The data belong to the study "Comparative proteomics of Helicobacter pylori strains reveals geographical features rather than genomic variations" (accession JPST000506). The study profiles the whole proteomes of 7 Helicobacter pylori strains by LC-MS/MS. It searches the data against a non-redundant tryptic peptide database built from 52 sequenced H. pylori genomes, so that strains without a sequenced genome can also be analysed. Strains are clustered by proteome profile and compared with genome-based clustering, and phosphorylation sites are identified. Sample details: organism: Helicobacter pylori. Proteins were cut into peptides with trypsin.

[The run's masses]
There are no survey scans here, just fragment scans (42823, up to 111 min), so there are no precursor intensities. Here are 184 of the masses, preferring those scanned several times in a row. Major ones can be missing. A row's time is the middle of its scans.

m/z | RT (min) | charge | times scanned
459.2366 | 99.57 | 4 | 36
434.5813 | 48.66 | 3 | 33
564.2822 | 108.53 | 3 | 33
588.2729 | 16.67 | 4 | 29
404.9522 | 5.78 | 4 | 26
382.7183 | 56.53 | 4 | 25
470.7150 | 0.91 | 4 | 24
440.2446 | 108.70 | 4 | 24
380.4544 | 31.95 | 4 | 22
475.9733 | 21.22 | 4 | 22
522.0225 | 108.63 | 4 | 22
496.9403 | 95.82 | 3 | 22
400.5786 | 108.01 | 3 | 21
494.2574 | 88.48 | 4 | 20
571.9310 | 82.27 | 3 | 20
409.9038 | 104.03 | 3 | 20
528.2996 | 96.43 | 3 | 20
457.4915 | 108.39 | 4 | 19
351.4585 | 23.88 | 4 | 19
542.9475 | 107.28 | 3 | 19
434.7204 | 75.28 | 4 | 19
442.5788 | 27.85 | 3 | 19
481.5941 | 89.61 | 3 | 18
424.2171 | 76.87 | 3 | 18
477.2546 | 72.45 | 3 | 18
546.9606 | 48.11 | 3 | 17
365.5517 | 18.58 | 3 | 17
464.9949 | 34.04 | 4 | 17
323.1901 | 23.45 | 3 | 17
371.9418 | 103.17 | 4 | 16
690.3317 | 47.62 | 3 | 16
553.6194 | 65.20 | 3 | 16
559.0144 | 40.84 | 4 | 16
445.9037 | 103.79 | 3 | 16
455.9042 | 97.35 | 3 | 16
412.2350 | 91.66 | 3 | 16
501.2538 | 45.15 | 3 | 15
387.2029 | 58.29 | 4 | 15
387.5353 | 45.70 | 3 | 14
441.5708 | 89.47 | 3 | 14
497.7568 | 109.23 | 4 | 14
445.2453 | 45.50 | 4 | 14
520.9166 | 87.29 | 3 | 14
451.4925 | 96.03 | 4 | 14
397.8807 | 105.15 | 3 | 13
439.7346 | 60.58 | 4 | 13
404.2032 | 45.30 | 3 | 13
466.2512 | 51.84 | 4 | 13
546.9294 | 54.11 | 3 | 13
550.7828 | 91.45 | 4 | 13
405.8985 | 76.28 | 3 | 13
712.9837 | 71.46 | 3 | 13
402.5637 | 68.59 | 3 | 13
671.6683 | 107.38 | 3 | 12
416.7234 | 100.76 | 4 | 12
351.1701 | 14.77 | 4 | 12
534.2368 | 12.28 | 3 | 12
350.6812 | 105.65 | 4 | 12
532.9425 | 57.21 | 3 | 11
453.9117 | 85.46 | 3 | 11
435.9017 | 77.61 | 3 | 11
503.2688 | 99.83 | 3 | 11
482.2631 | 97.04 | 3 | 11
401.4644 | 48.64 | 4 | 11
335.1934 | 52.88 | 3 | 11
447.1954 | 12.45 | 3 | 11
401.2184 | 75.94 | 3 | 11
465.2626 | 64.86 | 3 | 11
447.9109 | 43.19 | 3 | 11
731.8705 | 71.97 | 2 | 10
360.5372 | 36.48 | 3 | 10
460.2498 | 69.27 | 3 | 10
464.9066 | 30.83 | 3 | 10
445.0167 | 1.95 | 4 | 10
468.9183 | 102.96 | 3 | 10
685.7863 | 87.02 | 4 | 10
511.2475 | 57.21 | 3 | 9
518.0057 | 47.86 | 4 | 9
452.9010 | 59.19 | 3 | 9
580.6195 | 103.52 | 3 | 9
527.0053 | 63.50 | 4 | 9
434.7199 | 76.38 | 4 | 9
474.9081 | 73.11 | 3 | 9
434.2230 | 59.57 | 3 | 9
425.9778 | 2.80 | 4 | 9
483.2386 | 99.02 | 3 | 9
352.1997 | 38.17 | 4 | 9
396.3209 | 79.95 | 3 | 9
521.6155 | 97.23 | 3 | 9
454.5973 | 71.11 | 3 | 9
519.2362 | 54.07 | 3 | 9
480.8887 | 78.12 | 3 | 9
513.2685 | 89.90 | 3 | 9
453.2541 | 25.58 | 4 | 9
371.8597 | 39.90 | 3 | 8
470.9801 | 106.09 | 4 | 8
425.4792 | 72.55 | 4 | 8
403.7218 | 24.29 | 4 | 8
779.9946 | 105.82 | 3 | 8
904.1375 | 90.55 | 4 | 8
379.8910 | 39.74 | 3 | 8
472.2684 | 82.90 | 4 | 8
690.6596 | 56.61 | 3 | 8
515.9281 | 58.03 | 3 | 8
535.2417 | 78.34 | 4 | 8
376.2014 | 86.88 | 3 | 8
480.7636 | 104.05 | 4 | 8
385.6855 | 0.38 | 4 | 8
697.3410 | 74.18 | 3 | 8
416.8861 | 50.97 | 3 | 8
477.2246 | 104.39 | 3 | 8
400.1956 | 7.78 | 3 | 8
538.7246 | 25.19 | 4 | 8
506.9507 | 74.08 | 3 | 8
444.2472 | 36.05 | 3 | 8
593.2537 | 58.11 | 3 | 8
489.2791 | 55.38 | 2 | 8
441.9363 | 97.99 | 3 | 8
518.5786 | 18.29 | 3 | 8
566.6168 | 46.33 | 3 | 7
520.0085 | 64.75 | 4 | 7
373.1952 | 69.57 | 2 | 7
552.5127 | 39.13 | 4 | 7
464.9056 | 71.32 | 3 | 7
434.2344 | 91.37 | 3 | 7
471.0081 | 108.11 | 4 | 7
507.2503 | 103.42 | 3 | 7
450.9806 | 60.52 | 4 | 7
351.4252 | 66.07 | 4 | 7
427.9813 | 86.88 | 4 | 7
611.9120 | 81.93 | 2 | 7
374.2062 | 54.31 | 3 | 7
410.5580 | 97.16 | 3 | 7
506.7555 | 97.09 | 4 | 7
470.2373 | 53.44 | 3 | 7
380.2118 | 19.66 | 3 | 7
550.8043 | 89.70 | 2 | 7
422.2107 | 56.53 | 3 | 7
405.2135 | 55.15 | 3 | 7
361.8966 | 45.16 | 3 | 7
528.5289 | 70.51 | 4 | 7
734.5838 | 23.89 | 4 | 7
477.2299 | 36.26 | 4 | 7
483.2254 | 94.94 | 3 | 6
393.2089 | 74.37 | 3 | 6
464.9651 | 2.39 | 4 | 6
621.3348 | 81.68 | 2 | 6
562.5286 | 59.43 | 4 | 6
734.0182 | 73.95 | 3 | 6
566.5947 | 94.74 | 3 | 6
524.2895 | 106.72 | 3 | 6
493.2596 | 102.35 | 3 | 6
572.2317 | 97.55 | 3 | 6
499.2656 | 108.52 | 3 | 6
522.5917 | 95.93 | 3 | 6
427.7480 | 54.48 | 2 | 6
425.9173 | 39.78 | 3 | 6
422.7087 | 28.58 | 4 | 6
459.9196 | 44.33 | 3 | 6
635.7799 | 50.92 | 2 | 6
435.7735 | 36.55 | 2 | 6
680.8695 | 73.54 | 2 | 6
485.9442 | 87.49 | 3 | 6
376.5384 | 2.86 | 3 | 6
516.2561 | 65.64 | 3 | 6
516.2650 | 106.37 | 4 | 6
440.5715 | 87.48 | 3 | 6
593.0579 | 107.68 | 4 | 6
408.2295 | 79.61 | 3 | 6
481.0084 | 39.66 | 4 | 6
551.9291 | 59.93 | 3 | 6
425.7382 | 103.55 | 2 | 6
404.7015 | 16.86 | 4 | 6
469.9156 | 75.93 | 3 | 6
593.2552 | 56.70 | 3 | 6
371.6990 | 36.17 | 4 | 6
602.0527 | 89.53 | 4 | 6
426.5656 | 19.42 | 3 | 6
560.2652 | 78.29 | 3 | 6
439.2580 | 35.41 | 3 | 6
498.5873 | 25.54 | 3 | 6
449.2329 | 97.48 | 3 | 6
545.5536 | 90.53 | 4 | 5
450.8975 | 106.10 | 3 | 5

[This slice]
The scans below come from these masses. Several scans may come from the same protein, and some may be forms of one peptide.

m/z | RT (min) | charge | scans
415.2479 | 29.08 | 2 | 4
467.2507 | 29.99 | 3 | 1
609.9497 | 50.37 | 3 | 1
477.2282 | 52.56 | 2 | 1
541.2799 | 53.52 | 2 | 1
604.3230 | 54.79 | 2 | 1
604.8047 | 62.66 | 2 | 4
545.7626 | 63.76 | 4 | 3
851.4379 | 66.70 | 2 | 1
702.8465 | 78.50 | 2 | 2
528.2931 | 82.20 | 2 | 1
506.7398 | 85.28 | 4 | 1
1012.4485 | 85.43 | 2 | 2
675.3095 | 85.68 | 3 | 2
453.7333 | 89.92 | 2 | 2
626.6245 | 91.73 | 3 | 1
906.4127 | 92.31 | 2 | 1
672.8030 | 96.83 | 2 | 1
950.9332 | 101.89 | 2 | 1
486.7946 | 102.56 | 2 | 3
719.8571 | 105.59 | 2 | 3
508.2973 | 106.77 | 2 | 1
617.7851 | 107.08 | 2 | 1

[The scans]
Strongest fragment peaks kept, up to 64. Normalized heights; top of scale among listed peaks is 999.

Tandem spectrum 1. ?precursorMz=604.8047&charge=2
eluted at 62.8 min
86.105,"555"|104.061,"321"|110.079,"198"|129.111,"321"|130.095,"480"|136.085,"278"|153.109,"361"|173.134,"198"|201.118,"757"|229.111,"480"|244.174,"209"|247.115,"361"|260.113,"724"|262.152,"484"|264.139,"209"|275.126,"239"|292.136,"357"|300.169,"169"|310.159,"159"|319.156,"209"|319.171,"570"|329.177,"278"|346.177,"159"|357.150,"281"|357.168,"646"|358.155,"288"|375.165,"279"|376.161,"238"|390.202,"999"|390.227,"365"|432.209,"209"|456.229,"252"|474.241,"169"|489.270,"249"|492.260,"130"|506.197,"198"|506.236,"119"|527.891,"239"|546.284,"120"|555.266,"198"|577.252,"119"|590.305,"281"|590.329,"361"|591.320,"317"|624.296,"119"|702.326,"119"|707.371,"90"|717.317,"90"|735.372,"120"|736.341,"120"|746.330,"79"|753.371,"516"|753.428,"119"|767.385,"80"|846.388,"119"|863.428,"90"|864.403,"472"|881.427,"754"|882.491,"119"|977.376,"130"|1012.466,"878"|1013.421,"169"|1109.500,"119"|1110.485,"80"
Match: VPMQYTVAGDK
Posterior probability: 99%
From: Polyisoprenoid-binding protein (F7218_01010, A0A0L0QDQ7)
Fragment annotation: y4+ 390.202 | y9+ 1012.466 | y8+ 881.427 | y7+ 753.371 | y8-NH3+ 864.403 | y6+ 590.305 | internal TVAG 329.177 | b4+ 456.229 | y5+ 489.270 | y3+ 319.156 | y8-H2O++ 432.209 | y10++ 555.266 | a3+ 300.169 | b3-H2O+ 310.159 | y7-H2O+ 735.372 | y7-NH3+ 736.341 | b6-H2O+ 702.326 | y10+ 1109.500 | y8-H2O+ 863.428

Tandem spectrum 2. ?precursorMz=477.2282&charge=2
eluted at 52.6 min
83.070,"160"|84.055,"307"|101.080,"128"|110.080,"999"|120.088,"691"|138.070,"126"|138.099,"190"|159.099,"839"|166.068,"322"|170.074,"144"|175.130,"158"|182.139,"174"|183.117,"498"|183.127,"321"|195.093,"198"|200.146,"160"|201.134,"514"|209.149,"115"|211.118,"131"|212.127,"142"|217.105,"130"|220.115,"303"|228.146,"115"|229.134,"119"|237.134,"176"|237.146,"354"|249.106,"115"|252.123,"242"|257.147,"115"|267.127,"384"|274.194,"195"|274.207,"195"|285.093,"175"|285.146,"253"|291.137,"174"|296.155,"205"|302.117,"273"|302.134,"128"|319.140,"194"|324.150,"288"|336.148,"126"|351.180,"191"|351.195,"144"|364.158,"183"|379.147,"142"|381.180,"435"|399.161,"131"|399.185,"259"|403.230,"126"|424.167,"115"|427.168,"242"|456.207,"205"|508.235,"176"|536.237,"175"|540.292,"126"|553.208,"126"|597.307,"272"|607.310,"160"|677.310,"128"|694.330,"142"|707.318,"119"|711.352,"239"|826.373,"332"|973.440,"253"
Match: no reliable match

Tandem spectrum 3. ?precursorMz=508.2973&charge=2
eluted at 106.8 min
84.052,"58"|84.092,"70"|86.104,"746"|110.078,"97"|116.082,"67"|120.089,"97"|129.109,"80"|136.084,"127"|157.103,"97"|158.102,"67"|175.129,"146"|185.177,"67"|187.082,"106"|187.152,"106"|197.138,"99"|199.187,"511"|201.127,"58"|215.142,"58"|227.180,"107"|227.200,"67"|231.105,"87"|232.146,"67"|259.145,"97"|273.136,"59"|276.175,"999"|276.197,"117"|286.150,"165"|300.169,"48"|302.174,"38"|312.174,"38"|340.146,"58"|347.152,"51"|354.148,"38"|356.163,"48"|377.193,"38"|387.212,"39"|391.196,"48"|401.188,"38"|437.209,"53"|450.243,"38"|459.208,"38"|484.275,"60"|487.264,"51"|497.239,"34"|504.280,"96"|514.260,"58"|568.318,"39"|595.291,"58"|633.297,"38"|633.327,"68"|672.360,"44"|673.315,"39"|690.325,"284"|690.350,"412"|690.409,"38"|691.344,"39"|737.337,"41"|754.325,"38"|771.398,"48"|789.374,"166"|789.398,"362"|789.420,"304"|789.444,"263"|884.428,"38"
Match: LIVGEIDTR
Posterior probability: 90%
From: Type II/IV secretion system ATPase subunit (RGC53_06875, A0AAW8XFG8)
Fragment annotation: y6+ 690.350 | y7+ 789.420 | b2+ 227.180 | y2-NH3+ 259.145 | y4+ 504.280 | y5+ 633.327 | y3+ 391.196 | y6-NH3+ 673.315

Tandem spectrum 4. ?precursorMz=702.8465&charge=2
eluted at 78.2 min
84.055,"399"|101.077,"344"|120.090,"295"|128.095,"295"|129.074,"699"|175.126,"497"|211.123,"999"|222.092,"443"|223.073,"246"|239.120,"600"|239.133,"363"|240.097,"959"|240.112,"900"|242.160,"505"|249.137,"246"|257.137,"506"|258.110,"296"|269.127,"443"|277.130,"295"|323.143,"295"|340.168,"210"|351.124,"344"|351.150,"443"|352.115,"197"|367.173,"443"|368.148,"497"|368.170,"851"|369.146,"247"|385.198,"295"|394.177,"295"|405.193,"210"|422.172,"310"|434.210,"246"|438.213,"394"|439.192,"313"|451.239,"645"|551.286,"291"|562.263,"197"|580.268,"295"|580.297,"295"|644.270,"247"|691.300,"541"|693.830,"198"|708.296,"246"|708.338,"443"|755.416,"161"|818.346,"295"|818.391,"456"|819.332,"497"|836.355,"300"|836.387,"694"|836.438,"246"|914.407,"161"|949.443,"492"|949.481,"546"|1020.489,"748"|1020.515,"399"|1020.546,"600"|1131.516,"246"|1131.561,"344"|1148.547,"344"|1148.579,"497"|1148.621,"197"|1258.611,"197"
Match: QQQALQQEFER
Posterior probability: 99%
From: Sodium:calcium antiporter (HGK51_00605, A0ABD7CBC3)
Fragment annotation: b2-NH3+ 240.097 | y6+ 836.387 | y3+ 451.239 | b2-H2O+ 239.120 | y7+ 949.481 | y5-NH3+ 691.300 | y9+ 1148.579 | y6-H2O+ 818.391 | b3-H2O+ 367.173 | y5+ 708.338 | y8+ 1020.515 | b4-H2O+ 438.213 | y9-NH3+ 1131.561 | b4-NH3+ 439.192 | y4+ 580.268 | b5-H2O+ 551.286 | y3-NH3+ 434.210 | y4-H2O+ 562.263 | y10-H2O+ 1258.611

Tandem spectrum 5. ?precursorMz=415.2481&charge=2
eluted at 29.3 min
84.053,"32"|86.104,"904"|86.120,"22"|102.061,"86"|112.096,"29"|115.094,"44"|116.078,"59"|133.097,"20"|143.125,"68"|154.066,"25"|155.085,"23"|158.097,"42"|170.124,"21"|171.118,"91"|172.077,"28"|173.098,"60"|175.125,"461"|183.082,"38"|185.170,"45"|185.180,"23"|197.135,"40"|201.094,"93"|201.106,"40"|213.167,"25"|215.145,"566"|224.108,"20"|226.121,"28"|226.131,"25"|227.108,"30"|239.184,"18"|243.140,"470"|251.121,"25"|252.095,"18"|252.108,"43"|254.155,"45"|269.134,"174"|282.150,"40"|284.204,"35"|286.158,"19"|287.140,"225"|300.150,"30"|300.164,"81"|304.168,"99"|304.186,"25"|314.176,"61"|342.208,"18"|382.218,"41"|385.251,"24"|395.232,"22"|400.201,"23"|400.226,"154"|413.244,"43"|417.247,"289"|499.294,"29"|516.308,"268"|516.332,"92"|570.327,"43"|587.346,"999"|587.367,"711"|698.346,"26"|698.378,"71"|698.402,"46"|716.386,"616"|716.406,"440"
Match: IEAVIER
Posterior probability: 95%
From: a variant or close relative of Neuraminyllactose-binding hemagglutinin (DD751_03005, A0A496H7R6)
Fragment annotation: y5+ 587.346 | y6+ 716.386 | y3+ 417.247 | y4+ 516.308 | y2-NH3+ 287.140 | y3-NH3+ 400.226 | y6-H2O+ 698.378 | b3+ 314.176 | y5-NH3+ 570.327 | b4+ 413.244 | y4-NH3+ 499.294 | b4-H2O+ 395.232

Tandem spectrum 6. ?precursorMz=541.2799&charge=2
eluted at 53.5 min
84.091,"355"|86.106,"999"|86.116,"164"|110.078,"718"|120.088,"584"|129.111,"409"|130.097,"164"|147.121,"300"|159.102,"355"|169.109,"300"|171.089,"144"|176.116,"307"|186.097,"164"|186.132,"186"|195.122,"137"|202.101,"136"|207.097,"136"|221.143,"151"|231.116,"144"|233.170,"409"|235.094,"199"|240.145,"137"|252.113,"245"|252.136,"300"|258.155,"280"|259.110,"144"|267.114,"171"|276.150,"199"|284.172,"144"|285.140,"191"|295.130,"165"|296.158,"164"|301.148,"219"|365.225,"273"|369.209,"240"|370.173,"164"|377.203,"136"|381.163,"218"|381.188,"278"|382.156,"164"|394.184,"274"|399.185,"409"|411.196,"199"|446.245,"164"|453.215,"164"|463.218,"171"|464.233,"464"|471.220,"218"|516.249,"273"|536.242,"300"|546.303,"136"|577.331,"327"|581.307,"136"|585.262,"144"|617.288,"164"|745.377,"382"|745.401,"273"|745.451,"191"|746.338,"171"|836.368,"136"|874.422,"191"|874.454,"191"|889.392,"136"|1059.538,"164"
Match: unidentified

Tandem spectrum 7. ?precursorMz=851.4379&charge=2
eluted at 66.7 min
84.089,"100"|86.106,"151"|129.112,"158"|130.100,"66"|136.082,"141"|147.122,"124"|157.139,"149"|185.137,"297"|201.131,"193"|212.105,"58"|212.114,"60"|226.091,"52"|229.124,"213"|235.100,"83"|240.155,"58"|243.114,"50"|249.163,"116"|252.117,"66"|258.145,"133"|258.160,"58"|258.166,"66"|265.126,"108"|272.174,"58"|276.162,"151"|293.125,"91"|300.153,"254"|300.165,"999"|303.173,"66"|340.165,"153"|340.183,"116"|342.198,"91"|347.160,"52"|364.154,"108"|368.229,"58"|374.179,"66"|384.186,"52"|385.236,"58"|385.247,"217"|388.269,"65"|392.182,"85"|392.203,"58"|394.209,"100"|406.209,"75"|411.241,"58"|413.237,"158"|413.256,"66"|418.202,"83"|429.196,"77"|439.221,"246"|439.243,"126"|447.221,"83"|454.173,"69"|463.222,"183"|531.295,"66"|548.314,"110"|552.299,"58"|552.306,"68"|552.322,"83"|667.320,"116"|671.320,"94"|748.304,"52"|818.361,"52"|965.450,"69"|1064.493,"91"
Match: AKPNQVVFFSHNDAK
Posterior probability: 90%
From: Pyridoxal phosphate-dependent aminotransferase family protein (HGK51_02940, A0ABD7CBT9)
Fragment annotation: b4-NH3+ 394.209 | y6+ 671.320 | y4+ 447.221 | y8+ 965.450 | b4+ 411.241

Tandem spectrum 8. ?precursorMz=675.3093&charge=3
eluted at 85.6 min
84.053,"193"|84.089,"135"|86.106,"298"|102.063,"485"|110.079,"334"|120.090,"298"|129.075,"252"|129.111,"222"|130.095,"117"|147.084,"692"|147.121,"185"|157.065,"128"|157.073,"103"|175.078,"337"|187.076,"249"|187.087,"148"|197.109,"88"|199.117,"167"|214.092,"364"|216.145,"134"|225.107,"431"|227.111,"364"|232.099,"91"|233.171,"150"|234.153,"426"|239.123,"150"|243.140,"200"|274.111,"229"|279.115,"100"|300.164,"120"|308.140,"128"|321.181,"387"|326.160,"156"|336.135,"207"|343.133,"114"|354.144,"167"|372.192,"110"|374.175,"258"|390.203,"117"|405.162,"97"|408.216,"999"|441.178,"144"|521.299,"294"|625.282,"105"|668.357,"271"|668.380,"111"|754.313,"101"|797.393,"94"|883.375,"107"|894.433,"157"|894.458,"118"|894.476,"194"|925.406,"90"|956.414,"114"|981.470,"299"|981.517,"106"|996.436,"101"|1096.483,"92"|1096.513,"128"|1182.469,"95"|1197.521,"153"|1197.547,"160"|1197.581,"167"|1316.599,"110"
Match: SSGELESHTDSPEFISSSK
Posterior probability: 99%
From: Sodium:calcium antiporter (HGK51_00605, A0ABD7CBC3)
Fragment annotation: y4+ 408.216 | y3+ 321.181 | y9+ 981.470 | y5+ 521.299 | y6+ 668.357 | y11+ 1197.547 | y10+ 1096.513 | y8+ 894.458 | y4-H2O+ 390.203 | y12-H2O+ 1316.599 | y7+ 797.393

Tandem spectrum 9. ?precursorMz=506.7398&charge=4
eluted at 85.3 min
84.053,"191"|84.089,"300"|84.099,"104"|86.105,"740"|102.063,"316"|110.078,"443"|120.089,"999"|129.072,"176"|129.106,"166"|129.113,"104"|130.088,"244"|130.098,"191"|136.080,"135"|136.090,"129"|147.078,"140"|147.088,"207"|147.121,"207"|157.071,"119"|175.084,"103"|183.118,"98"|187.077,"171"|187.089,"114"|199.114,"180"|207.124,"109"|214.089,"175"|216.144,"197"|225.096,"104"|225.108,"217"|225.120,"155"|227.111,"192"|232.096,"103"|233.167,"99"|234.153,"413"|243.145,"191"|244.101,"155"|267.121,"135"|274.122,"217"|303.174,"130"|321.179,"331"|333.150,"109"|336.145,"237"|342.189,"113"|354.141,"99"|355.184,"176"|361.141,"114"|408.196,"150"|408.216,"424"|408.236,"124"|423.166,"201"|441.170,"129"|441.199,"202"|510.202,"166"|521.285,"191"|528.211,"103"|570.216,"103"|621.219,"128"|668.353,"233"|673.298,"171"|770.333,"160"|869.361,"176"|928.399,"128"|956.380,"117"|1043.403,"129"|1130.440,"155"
The same neutral mass as scan 8, at another charge and at about the same time. Recurring here: scan 8's y3+, y4+ and y6+.
Match: SSGELESHTDSPEFISSSK
Posterior probability: 90%
From: Sodium:calcium antiporter (HGK51_00605, A0ABD7CBC3)
Fragment annotation: y4+ 408.216 | y3+ 321.179 | y1-NH3+ 130.088 | y6+ 668.353 | y5+ 521.285 | b11+ 1130.440 | a2+ 147.078 | b9+ 928.399 | b4+ 361.141 | b3+ 232.096

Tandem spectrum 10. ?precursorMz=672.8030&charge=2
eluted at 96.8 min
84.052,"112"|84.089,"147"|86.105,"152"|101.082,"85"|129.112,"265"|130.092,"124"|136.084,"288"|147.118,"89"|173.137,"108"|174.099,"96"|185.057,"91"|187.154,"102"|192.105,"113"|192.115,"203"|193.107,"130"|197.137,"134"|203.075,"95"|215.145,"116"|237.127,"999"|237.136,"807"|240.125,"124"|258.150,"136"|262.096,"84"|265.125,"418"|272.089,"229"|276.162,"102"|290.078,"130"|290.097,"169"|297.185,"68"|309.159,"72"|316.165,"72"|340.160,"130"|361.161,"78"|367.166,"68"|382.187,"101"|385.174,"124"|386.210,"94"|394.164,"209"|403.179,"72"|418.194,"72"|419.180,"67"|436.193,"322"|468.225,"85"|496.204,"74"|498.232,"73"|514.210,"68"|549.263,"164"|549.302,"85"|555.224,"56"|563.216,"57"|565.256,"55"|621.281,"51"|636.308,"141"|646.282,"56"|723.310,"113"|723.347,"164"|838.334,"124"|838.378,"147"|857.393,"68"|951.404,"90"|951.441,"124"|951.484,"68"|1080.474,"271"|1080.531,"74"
Match: TYEIDSSLC[Carbamidomethyl]EK
Posterior probability: 99%
From: Ribosomal RNA small subunit methyltransferase A (rsmA, A0AAW9KQ42)
Fragment annotation: a2+ 237.127 | b2+ 265.125 | y3+ 436.193 | y9+ 1080.474 | b3+ 394.164 | y4+ 549.263 | y6+ 723.347 | y7+ 838.378 | y5+ 636.308 | y2-H2O+ 258.150 | y8+ 951.441 | y2+ 276.162

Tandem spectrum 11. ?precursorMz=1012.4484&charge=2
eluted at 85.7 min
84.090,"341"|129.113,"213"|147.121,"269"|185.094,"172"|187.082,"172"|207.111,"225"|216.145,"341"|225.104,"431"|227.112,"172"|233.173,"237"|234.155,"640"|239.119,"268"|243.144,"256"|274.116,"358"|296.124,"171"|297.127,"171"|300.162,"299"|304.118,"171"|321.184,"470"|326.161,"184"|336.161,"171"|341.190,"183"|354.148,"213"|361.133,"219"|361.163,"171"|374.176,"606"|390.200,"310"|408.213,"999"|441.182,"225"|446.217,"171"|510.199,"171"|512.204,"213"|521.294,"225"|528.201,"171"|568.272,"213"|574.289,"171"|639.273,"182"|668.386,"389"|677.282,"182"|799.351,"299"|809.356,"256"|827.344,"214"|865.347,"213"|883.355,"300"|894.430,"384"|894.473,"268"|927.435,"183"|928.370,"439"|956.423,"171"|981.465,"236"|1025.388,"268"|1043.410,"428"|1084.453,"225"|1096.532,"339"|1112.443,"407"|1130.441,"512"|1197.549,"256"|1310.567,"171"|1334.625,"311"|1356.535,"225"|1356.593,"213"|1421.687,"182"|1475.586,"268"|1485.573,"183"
The same neutral mass as scan 8, in a different charge state and at about the same time. The peaks in common include scan 8's y4+, y5+, y8+, y9+, y10+ and y11+.
Match: SSGELESHTDSPEFISSSK
Posterior probability: 99%
From: Sodium:calcium antiporter (HGK51_00605, A0ABD7CBC3)
Fragment annotation: y4+ 408.213 | b11+ 1130.441 | b10+ 1043.410 | b11-H2O+ 1112.443 | y10+ 1096.532 | y12+ 1334.625 | y4-H2O+ 390.200 | a8+ 799.351 | y8+ 894.473 | b8-H2O+ 809.356 | y11+ 1197.549 | y9+ 981.465 | y5+ 521.294 | b13+ 1356.535 | b4+ 361.133 | b8+ 827.344

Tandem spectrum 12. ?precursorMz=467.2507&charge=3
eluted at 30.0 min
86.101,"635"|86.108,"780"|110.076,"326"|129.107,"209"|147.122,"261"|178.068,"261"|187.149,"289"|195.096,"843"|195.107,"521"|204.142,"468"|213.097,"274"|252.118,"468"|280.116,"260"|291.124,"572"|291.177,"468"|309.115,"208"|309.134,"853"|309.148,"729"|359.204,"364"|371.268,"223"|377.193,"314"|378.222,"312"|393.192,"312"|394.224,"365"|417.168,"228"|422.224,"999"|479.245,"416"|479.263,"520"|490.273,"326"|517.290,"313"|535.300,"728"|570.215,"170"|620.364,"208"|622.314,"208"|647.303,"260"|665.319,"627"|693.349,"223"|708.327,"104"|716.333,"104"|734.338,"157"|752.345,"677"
Match: GHNILISGETSSGK
Posterior probability: 90%
From: Type II/IV secretion system ATPase subunit (RGC53_06875, A0AAW8XFG8)
Fragment annotation: b3+ 309.134 | b5+ 535.300 | y8+ 752.345 | y7+ 665.319 | b3-H2O+ 291.124 | y5+ 479.245 | b7-H2O++ 359.204 | b5-H2O+ 517.290 | y7-H2O+ 647.303 | y8-H2O+ 734.338

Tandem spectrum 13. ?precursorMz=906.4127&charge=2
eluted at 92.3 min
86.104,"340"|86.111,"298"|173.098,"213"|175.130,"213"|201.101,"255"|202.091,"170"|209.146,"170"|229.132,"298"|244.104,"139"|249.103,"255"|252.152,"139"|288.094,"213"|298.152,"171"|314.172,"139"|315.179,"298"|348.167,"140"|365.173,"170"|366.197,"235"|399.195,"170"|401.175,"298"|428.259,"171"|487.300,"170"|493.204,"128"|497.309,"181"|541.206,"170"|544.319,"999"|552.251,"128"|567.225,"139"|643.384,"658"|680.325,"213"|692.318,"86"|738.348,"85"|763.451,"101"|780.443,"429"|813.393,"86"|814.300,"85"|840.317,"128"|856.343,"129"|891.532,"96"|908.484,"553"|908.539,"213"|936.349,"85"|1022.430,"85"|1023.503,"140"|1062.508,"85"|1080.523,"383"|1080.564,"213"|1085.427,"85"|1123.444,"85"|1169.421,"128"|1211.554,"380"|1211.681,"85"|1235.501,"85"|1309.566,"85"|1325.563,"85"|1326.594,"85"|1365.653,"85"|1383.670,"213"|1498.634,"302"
Match: AEIDGDMGDQHVGLQAR
Posterior probability: 90%
From: Protein RecA (recA, P42445)
Fragment annotation: y5+ 544.319 | y6+ 643.384 | y7+ 780.443 | y2-NH3+ 229.132 | y10+ 1080.564 | y13+ 1383.670 | y4+ 487.300 | b3+ 314.172 | y13++ 692.318 | b13+ 1325.563 | y13-H2O+ 1365.653

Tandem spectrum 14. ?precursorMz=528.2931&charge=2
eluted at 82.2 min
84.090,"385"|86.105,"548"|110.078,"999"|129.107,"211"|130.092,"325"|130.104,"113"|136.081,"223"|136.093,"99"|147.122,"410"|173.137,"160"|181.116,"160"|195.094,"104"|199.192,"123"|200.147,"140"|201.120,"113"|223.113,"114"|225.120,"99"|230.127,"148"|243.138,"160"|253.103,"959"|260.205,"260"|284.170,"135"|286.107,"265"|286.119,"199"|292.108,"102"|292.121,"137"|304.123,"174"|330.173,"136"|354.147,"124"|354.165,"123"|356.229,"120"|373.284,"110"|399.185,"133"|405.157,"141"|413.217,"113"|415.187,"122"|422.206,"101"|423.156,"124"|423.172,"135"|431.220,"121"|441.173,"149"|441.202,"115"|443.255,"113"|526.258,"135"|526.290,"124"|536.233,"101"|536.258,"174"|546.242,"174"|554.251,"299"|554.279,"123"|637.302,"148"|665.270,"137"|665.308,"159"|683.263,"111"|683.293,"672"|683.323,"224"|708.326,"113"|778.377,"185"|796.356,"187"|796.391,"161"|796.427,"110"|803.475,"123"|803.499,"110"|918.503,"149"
Match: HDTSLELLK
Posterior probability: 99%
From: Hydroxyethylthiazole kinase (thiM, O25516)
Fragment annotation: b6+ 683.293 | b5+ 554.251 | b7-H2O+ 778.377 | b7+ 796.391 | b4+ 441.173 | y8+ 918.503 | b3+ 354.147 | b4-H2O+ 423.156 | y3+ 373.284 | y7+ 803.499

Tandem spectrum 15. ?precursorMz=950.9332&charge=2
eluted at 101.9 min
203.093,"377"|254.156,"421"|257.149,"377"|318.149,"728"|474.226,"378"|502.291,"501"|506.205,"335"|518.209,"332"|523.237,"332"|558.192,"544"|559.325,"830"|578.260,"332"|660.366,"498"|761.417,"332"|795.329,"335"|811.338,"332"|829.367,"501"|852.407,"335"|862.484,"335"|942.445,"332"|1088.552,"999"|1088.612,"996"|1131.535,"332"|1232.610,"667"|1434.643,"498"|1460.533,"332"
Match: IGM[Oxidation]MGYGSPETTTGGNALK
Posterior probability: 85%
Could also be: something else (confidence 15%)
From: Protein RecA (recA, P42445)
Fragment annotation: y11+ 1088.552 | y6+ 559.325 | b3+ 318.149 | y13+ 1232.610 | y5+ 502.291 | y7+ 660.366 | b5+ 506.205 | b8-H2O+ 795.329 | y8+ 761.417 | p-NH3++ 942.445

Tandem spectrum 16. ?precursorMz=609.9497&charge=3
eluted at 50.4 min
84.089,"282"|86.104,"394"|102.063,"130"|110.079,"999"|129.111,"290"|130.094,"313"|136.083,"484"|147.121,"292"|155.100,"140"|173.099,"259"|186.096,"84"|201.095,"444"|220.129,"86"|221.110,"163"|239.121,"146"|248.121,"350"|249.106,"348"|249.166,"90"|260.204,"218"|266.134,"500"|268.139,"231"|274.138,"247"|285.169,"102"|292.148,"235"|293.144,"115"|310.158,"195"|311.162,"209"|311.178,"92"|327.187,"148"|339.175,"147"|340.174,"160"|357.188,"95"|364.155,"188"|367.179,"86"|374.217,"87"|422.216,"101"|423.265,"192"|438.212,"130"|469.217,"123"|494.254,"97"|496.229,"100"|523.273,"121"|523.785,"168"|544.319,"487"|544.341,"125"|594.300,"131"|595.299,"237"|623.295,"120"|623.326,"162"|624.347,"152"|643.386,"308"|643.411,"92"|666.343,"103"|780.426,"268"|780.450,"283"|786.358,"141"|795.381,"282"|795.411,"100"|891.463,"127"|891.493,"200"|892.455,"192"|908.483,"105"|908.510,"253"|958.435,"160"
Compared with scan 13, the neutral mass is about 16.02 Da heavier. The peaks in common include that scan's y5+, y6+ and y7+.
Match: AEIDGDM[Oxidation]GDQHVGLQAR
Posterior probability: 90%
From: Protein RecA (recA, P42445)
Fragment annotation: y5+ 544.319 | y6+ 643.386 | y7+ 780.450 | y8+ 908.510 | y8-NH3+ 891.493 | y3-NH3+ 357.188 | y3+ 374.217

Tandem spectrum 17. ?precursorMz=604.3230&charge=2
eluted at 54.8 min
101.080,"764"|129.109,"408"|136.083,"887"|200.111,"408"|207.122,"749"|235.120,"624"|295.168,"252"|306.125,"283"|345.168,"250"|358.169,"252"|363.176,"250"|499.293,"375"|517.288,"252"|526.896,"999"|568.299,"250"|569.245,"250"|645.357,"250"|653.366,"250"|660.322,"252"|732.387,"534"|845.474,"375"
Match: YAQISQEIQK
Posterior probability: 90%
From: PDZ domain-containing protein (B0X69_01190, A0A4Y4X6H2)
Fragment annotation: y6+ 732.387 | y4-H2O+ 499.293 | y7+ 845.474 | y4+ 517.288 | y5+ 645.357

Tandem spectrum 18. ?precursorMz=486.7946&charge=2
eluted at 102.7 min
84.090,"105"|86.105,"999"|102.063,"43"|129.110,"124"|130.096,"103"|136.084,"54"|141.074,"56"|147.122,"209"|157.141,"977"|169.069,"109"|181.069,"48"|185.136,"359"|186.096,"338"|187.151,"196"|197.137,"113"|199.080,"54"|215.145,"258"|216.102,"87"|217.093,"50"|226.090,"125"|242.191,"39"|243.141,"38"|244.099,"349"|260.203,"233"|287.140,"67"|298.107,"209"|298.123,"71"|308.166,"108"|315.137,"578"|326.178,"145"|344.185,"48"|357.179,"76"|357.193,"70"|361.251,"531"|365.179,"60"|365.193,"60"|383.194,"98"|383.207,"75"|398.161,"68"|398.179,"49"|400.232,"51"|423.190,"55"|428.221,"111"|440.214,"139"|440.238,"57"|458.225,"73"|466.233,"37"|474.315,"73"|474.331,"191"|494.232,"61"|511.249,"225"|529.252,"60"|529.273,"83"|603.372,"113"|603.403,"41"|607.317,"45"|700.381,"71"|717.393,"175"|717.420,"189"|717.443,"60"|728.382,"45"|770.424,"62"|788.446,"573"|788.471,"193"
Match: ALANEITLK
Posterior probability: 99%
From: a variant or close relative of Protein RecA (recA, P42445)
Fragment annotation: y7+ 788.446 | y3+ 361.251 | y4+ 474.331 | y6+ 717.420 | y5+ 603.372 | y6-NH3+ 700.381

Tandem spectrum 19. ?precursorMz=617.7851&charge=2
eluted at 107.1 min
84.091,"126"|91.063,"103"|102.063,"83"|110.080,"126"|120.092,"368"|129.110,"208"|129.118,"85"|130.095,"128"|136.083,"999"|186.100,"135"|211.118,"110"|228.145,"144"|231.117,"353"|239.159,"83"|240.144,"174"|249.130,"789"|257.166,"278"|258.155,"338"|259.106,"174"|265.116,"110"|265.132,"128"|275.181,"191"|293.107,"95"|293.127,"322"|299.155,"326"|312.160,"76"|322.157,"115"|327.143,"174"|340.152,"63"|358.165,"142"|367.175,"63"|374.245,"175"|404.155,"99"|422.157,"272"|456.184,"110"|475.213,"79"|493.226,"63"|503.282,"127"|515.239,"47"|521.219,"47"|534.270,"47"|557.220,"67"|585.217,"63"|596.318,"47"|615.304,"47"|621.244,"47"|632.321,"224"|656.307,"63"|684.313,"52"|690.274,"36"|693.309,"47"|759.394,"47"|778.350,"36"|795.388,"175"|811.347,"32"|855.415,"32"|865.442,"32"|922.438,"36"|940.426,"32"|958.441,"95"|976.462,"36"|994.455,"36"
Match: EFYYEEVQK
Posterior probability: 90%
From: COG3014 family protein (HG562_00110, A0AAE7PKV9)
Fragment annotation: y5+ 632.321 | y3+ 374.245 | y6+ 795.388 | b2-H2O+ 259.106 | y4+ 503.282 | y7+ 958.441 | y5-NH3+ 615.304 | y6-NH3+ 778.350 | y7-H2O+ 940.426

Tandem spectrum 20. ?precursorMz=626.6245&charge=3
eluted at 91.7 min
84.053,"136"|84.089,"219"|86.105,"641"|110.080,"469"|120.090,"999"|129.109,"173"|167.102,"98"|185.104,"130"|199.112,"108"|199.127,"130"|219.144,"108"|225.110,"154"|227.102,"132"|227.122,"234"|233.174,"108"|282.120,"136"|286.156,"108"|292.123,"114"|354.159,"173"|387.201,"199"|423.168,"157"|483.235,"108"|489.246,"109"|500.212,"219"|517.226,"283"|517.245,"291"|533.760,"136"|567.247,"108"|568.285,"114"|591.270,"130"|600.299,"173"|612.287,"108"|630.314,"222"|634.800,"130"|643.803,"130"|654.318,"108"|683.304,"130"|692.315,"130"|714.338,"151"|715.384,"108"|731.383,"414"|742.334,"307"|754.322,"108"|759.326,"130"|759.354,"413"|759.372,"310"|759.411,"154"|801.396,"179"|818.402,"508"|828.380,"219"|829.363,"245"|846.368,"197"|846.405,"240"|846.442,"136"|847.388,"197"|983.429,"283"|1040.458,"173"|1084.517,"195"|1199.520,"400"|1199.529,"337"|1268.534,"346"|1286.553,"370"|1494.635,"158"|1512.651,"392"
Match: RSSGELESHTDSPEFIS
Posterior probability: 99%
From: Sodium:calcium antiporter (HGK51_00605, A0ABD7CBC3)
Fragment annotation: a8+ 818.402 | b14+ 1512.651 | b12+ 1286.553 | b12-H2O+ 1268.534 | b11+ 1199.529 | b7+ 759.372 | b7-NH3+ 742.334 | b5+ 517.245 | b8-NH3+ 829.363 | b8+ 846.405 | b6+ 630.314 | b5-NH3+ 500.212 | b8-H2O+ 828.380 | b10+ 1084.517 | b14-H2O+ 1494.635 | b10-H2O++ 533.760 | b11-H2O++ 591.270 | b13-H2O++ 683.304 | b13++ 692.315 | a5+ 489.246 | b9-H2O++ 483.235

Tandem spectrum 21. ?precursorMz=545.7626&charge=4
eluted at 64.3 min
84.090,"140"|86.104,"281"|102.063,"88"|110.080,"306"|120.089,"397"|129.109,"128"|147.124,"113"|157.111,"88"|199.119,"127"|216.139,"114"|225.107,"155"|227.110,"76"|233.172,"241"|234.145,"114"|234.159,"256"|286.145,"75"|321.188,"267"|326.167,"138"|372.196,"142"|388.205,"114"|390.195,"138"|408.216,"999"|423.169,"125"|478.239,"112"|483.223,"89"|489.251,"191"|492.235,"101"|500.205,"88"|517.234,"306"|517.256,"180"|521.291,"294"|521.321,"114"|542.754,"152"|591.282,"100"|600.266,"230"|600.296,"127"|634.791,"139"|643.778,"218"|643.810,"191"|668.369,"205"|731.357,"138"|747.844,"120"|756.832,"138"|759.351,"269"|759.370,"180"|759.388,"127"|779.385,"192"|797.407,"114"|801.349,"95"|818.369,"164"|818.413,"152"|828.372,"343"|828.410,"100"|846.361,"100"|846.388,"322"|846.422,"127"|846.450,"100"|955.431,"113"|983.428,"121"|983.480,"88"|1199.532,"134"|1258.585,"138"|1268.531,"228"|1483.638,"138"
Relative to scan 9, the neutral mass is about 156.09 Da heavier. Recurring here: that scan's y4+, y5+ and y6+. Shifted by that mass: that scan's b4+ to 517.234 (b5+ here).
Match: RSSGELESHTDSPEFISSSK
Posterior probability: 99%
From: Sodium:calcium antiporter (HGK51_00605, A0ABD7CBC3)
Fragment annotation: y4+ 408.216 | b8-H2O+ 828.372 | b8+ 846.388 | b5+ 517.234 | y5+ 521.291 | b11++ 600.266 | b12-H2O+ 1268.531 | b12++ 643.778 | y6+ 668.369 | y7-H2O+ 779.385 | b7+ 759.370 | b10++ 542.754 | b12-H2O++ 634.791 | y6-NH3++ 326.167 | y4-H2O+ 390.195 | b14++ 756.832 | b11+ 1199.532 | y2+ 234.145 | y7+ 797.407 | b9++ 492.235 | b9-H2O++ 483.223 | b5-NH3+ 500.205 | b2-NH3+ 227.110

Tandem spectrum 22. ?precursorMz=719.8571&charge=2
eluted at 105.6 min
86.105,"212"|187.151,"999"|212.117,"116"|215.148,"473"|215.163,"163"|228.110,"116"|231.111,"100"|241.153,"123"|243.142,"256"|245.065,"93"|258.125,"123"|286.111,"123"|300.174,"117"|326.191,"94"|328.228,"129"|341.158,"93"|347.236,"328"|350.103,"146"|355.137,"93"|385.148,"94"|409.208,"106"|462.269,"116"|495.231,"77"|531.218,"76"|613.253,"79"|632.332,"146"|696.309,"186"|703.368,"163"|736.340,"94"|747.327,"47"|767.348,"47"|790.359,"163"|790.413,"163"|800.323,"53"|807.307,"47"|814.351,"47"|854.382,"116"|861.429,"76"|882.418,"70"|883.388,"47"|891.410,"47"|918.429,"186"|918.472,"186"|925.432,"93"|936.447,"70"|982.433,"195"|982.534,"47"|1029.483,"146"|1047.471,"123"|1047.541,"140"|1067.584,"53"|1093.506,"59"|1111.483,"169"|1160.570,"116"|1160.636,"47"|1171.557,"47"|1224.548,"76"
Match: TLLEGASASM[Oxidation]DSLK
Posterior probability: 90%
From: Polyisoprenoid-binding protein (F7218_01010, A0A0L0QDQ7)
Fragment annotation: y10+ 982.433 | y6+ 696.309 | y11+ 1111.483 | b3+ 328.228 | y8+ 854.382 | y12-CH4SO+ 1160.570 | y9+ 925.432 | y12+ 1224.548 | y7+ 767.348

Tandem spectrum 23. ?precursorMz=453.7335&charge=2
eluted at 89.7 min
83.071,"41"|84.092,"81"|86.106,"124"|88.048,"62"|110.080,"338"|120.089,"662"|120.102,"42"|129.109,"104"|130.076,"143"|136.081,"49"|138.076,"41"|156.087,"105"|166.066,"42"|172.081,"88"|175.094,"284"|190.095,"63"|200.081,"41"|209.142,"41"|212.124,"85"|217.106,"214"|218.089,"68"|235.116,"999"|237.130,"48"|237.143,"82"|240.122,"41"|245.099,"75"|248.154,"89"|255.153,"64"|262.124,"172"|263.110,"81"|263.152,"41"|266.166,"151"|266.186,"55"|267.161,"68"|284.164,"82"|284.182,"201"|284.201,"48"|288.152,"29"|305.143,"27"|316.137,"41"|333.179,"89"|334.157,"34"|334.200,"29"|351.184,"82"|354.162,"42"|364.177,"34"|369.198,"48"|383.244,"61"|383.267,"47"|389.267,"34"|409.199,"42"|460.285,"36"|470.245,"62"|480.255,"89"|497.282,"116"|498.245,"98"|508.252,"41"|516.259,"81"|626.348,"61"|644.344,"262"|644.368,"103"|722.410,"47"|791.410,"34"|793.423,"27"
Match: DFFNVHK
Posterior probability: 70%
Could also be: something else (confidence 30%)
From: DNA protection during starvation protein (dps, P43313), if the peptide is right
Fragment annotation: y5+ 644.344 | y4+ 497.282 | y4-NH3+ 480.255 | y3+ 383.244 | y6+ 791.410

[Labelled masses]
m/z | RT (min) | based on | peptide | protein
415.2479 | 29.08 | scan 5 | IEAVIER | a variant or close relative of Neuraminyllactose-binding hemagglutinin (A0A496H7R6)
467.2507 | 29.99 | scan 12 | GHNILISGETSSGK | Type II/IV secretion system ATPase subunit (A0AAW8XFG8)
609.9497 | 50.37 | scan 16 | AEIDGDM[Oxidation]GDQHVGLQAR | recA
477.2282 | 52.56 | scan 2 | unknown | -
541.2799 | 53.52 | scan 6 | unknown | -
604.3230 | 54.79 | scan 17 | YAQISQEIQK | PDZ domain-containing protein (A0A4Y4X6H2)
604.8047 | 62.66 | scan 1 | VPMQYTVAGDK | Polyisoprenoid-binding protein (A0A0L0QDQ7)
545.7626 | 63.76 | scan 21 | RSSGELESHTDSPEFISSSK | Sodium:calcium antiporter (A0ABD7CBC3)
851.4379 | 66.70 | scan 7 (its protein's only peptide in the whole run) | AKPNQVVFFSHNDAK | Pyridoxal phosphate-dependent aminotransferase family protein (A0ABD7CBT9) (rests on one peptide)
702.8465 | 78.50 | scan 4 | QQQALQQEFER | Sodium:calcium antiporter (A0ABD7CBC3)
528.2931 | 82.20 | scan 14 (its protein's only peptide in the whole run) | HDTSLELLK | thiM (rests on one peptide)
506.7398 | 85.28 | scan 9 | SSGELESHTDSPEFISSSK | Sodium:calcium antiporter (A0ABD7CBC3)
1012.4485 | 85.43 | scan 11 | SSGELESHTDSPEFISSSK | Sodium:calcium antiporter (A0ABD7CBC3)
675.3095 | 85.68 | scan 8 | SSGELESHTDSPEFISSSK | Sodium:calcium antiporter (A0ABD7CBC3)
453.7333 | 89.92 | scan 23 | DFFNVHK (uncertain) | dps, if the peptide is right
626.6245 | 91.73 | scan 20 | RSSGELESHTDSPEFIS | Sodium:calcium antiporter (A0ABD7CBC3)
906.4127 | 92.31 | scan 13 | AEIDGDMGDQHVGLQAR | recA
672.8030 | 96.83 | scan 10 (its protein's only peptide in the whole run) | TYEIDSSLC[Carbamidomethyl]EK | rsmA (rests on one peptide)
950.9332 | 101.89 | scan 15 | IGM[Oxidation]MGYGSPETTTGGNALK | recA
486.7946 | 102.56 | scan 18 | ALANEITLK | a variant or close relative of recA
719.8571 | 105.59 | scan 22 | TLLEGASASM[Oxidation]DSLK | Polyisoprenoid-binding protein (A0A0L0QDQ7)
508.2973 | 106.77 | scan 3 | LIVGEIDTR | Type II/IV secretion system ATPase subunit (A0AAW8XFG8)
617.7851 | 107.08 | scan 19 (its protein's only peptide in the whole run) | EFYYEEVQK | COG3014 family protein (A0AAE7PKV9) (rests on one peptide)

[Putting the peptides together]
- Scans 1 and 22: 2 peptides of Polyisoprenoid-binding protein (F7218_01010, A0A0L0QDQ7). These scans cover residues 60-73 and 127-137 of its 184 residues.
- Scans 3 and 12: 2 peptides of Type II/IV secretion system ATPase subunit (RGC53_06875, A0AAW8XFG8). These scans cover residues 138-151 and 215-223 of its 304 residues.
- Scans 4, 8, 9, 11, 20 and 21: 4 peptides of Sodium:calcium antiporter (HGK51_00605, A0ABD7CBC3). These scans cover residues 198-217 and 266-276 of its 289 residues.
- Scans 13, 15, 16 and 18: 3 peptides of Protein RecA (recA, P42445) or of its close relatives.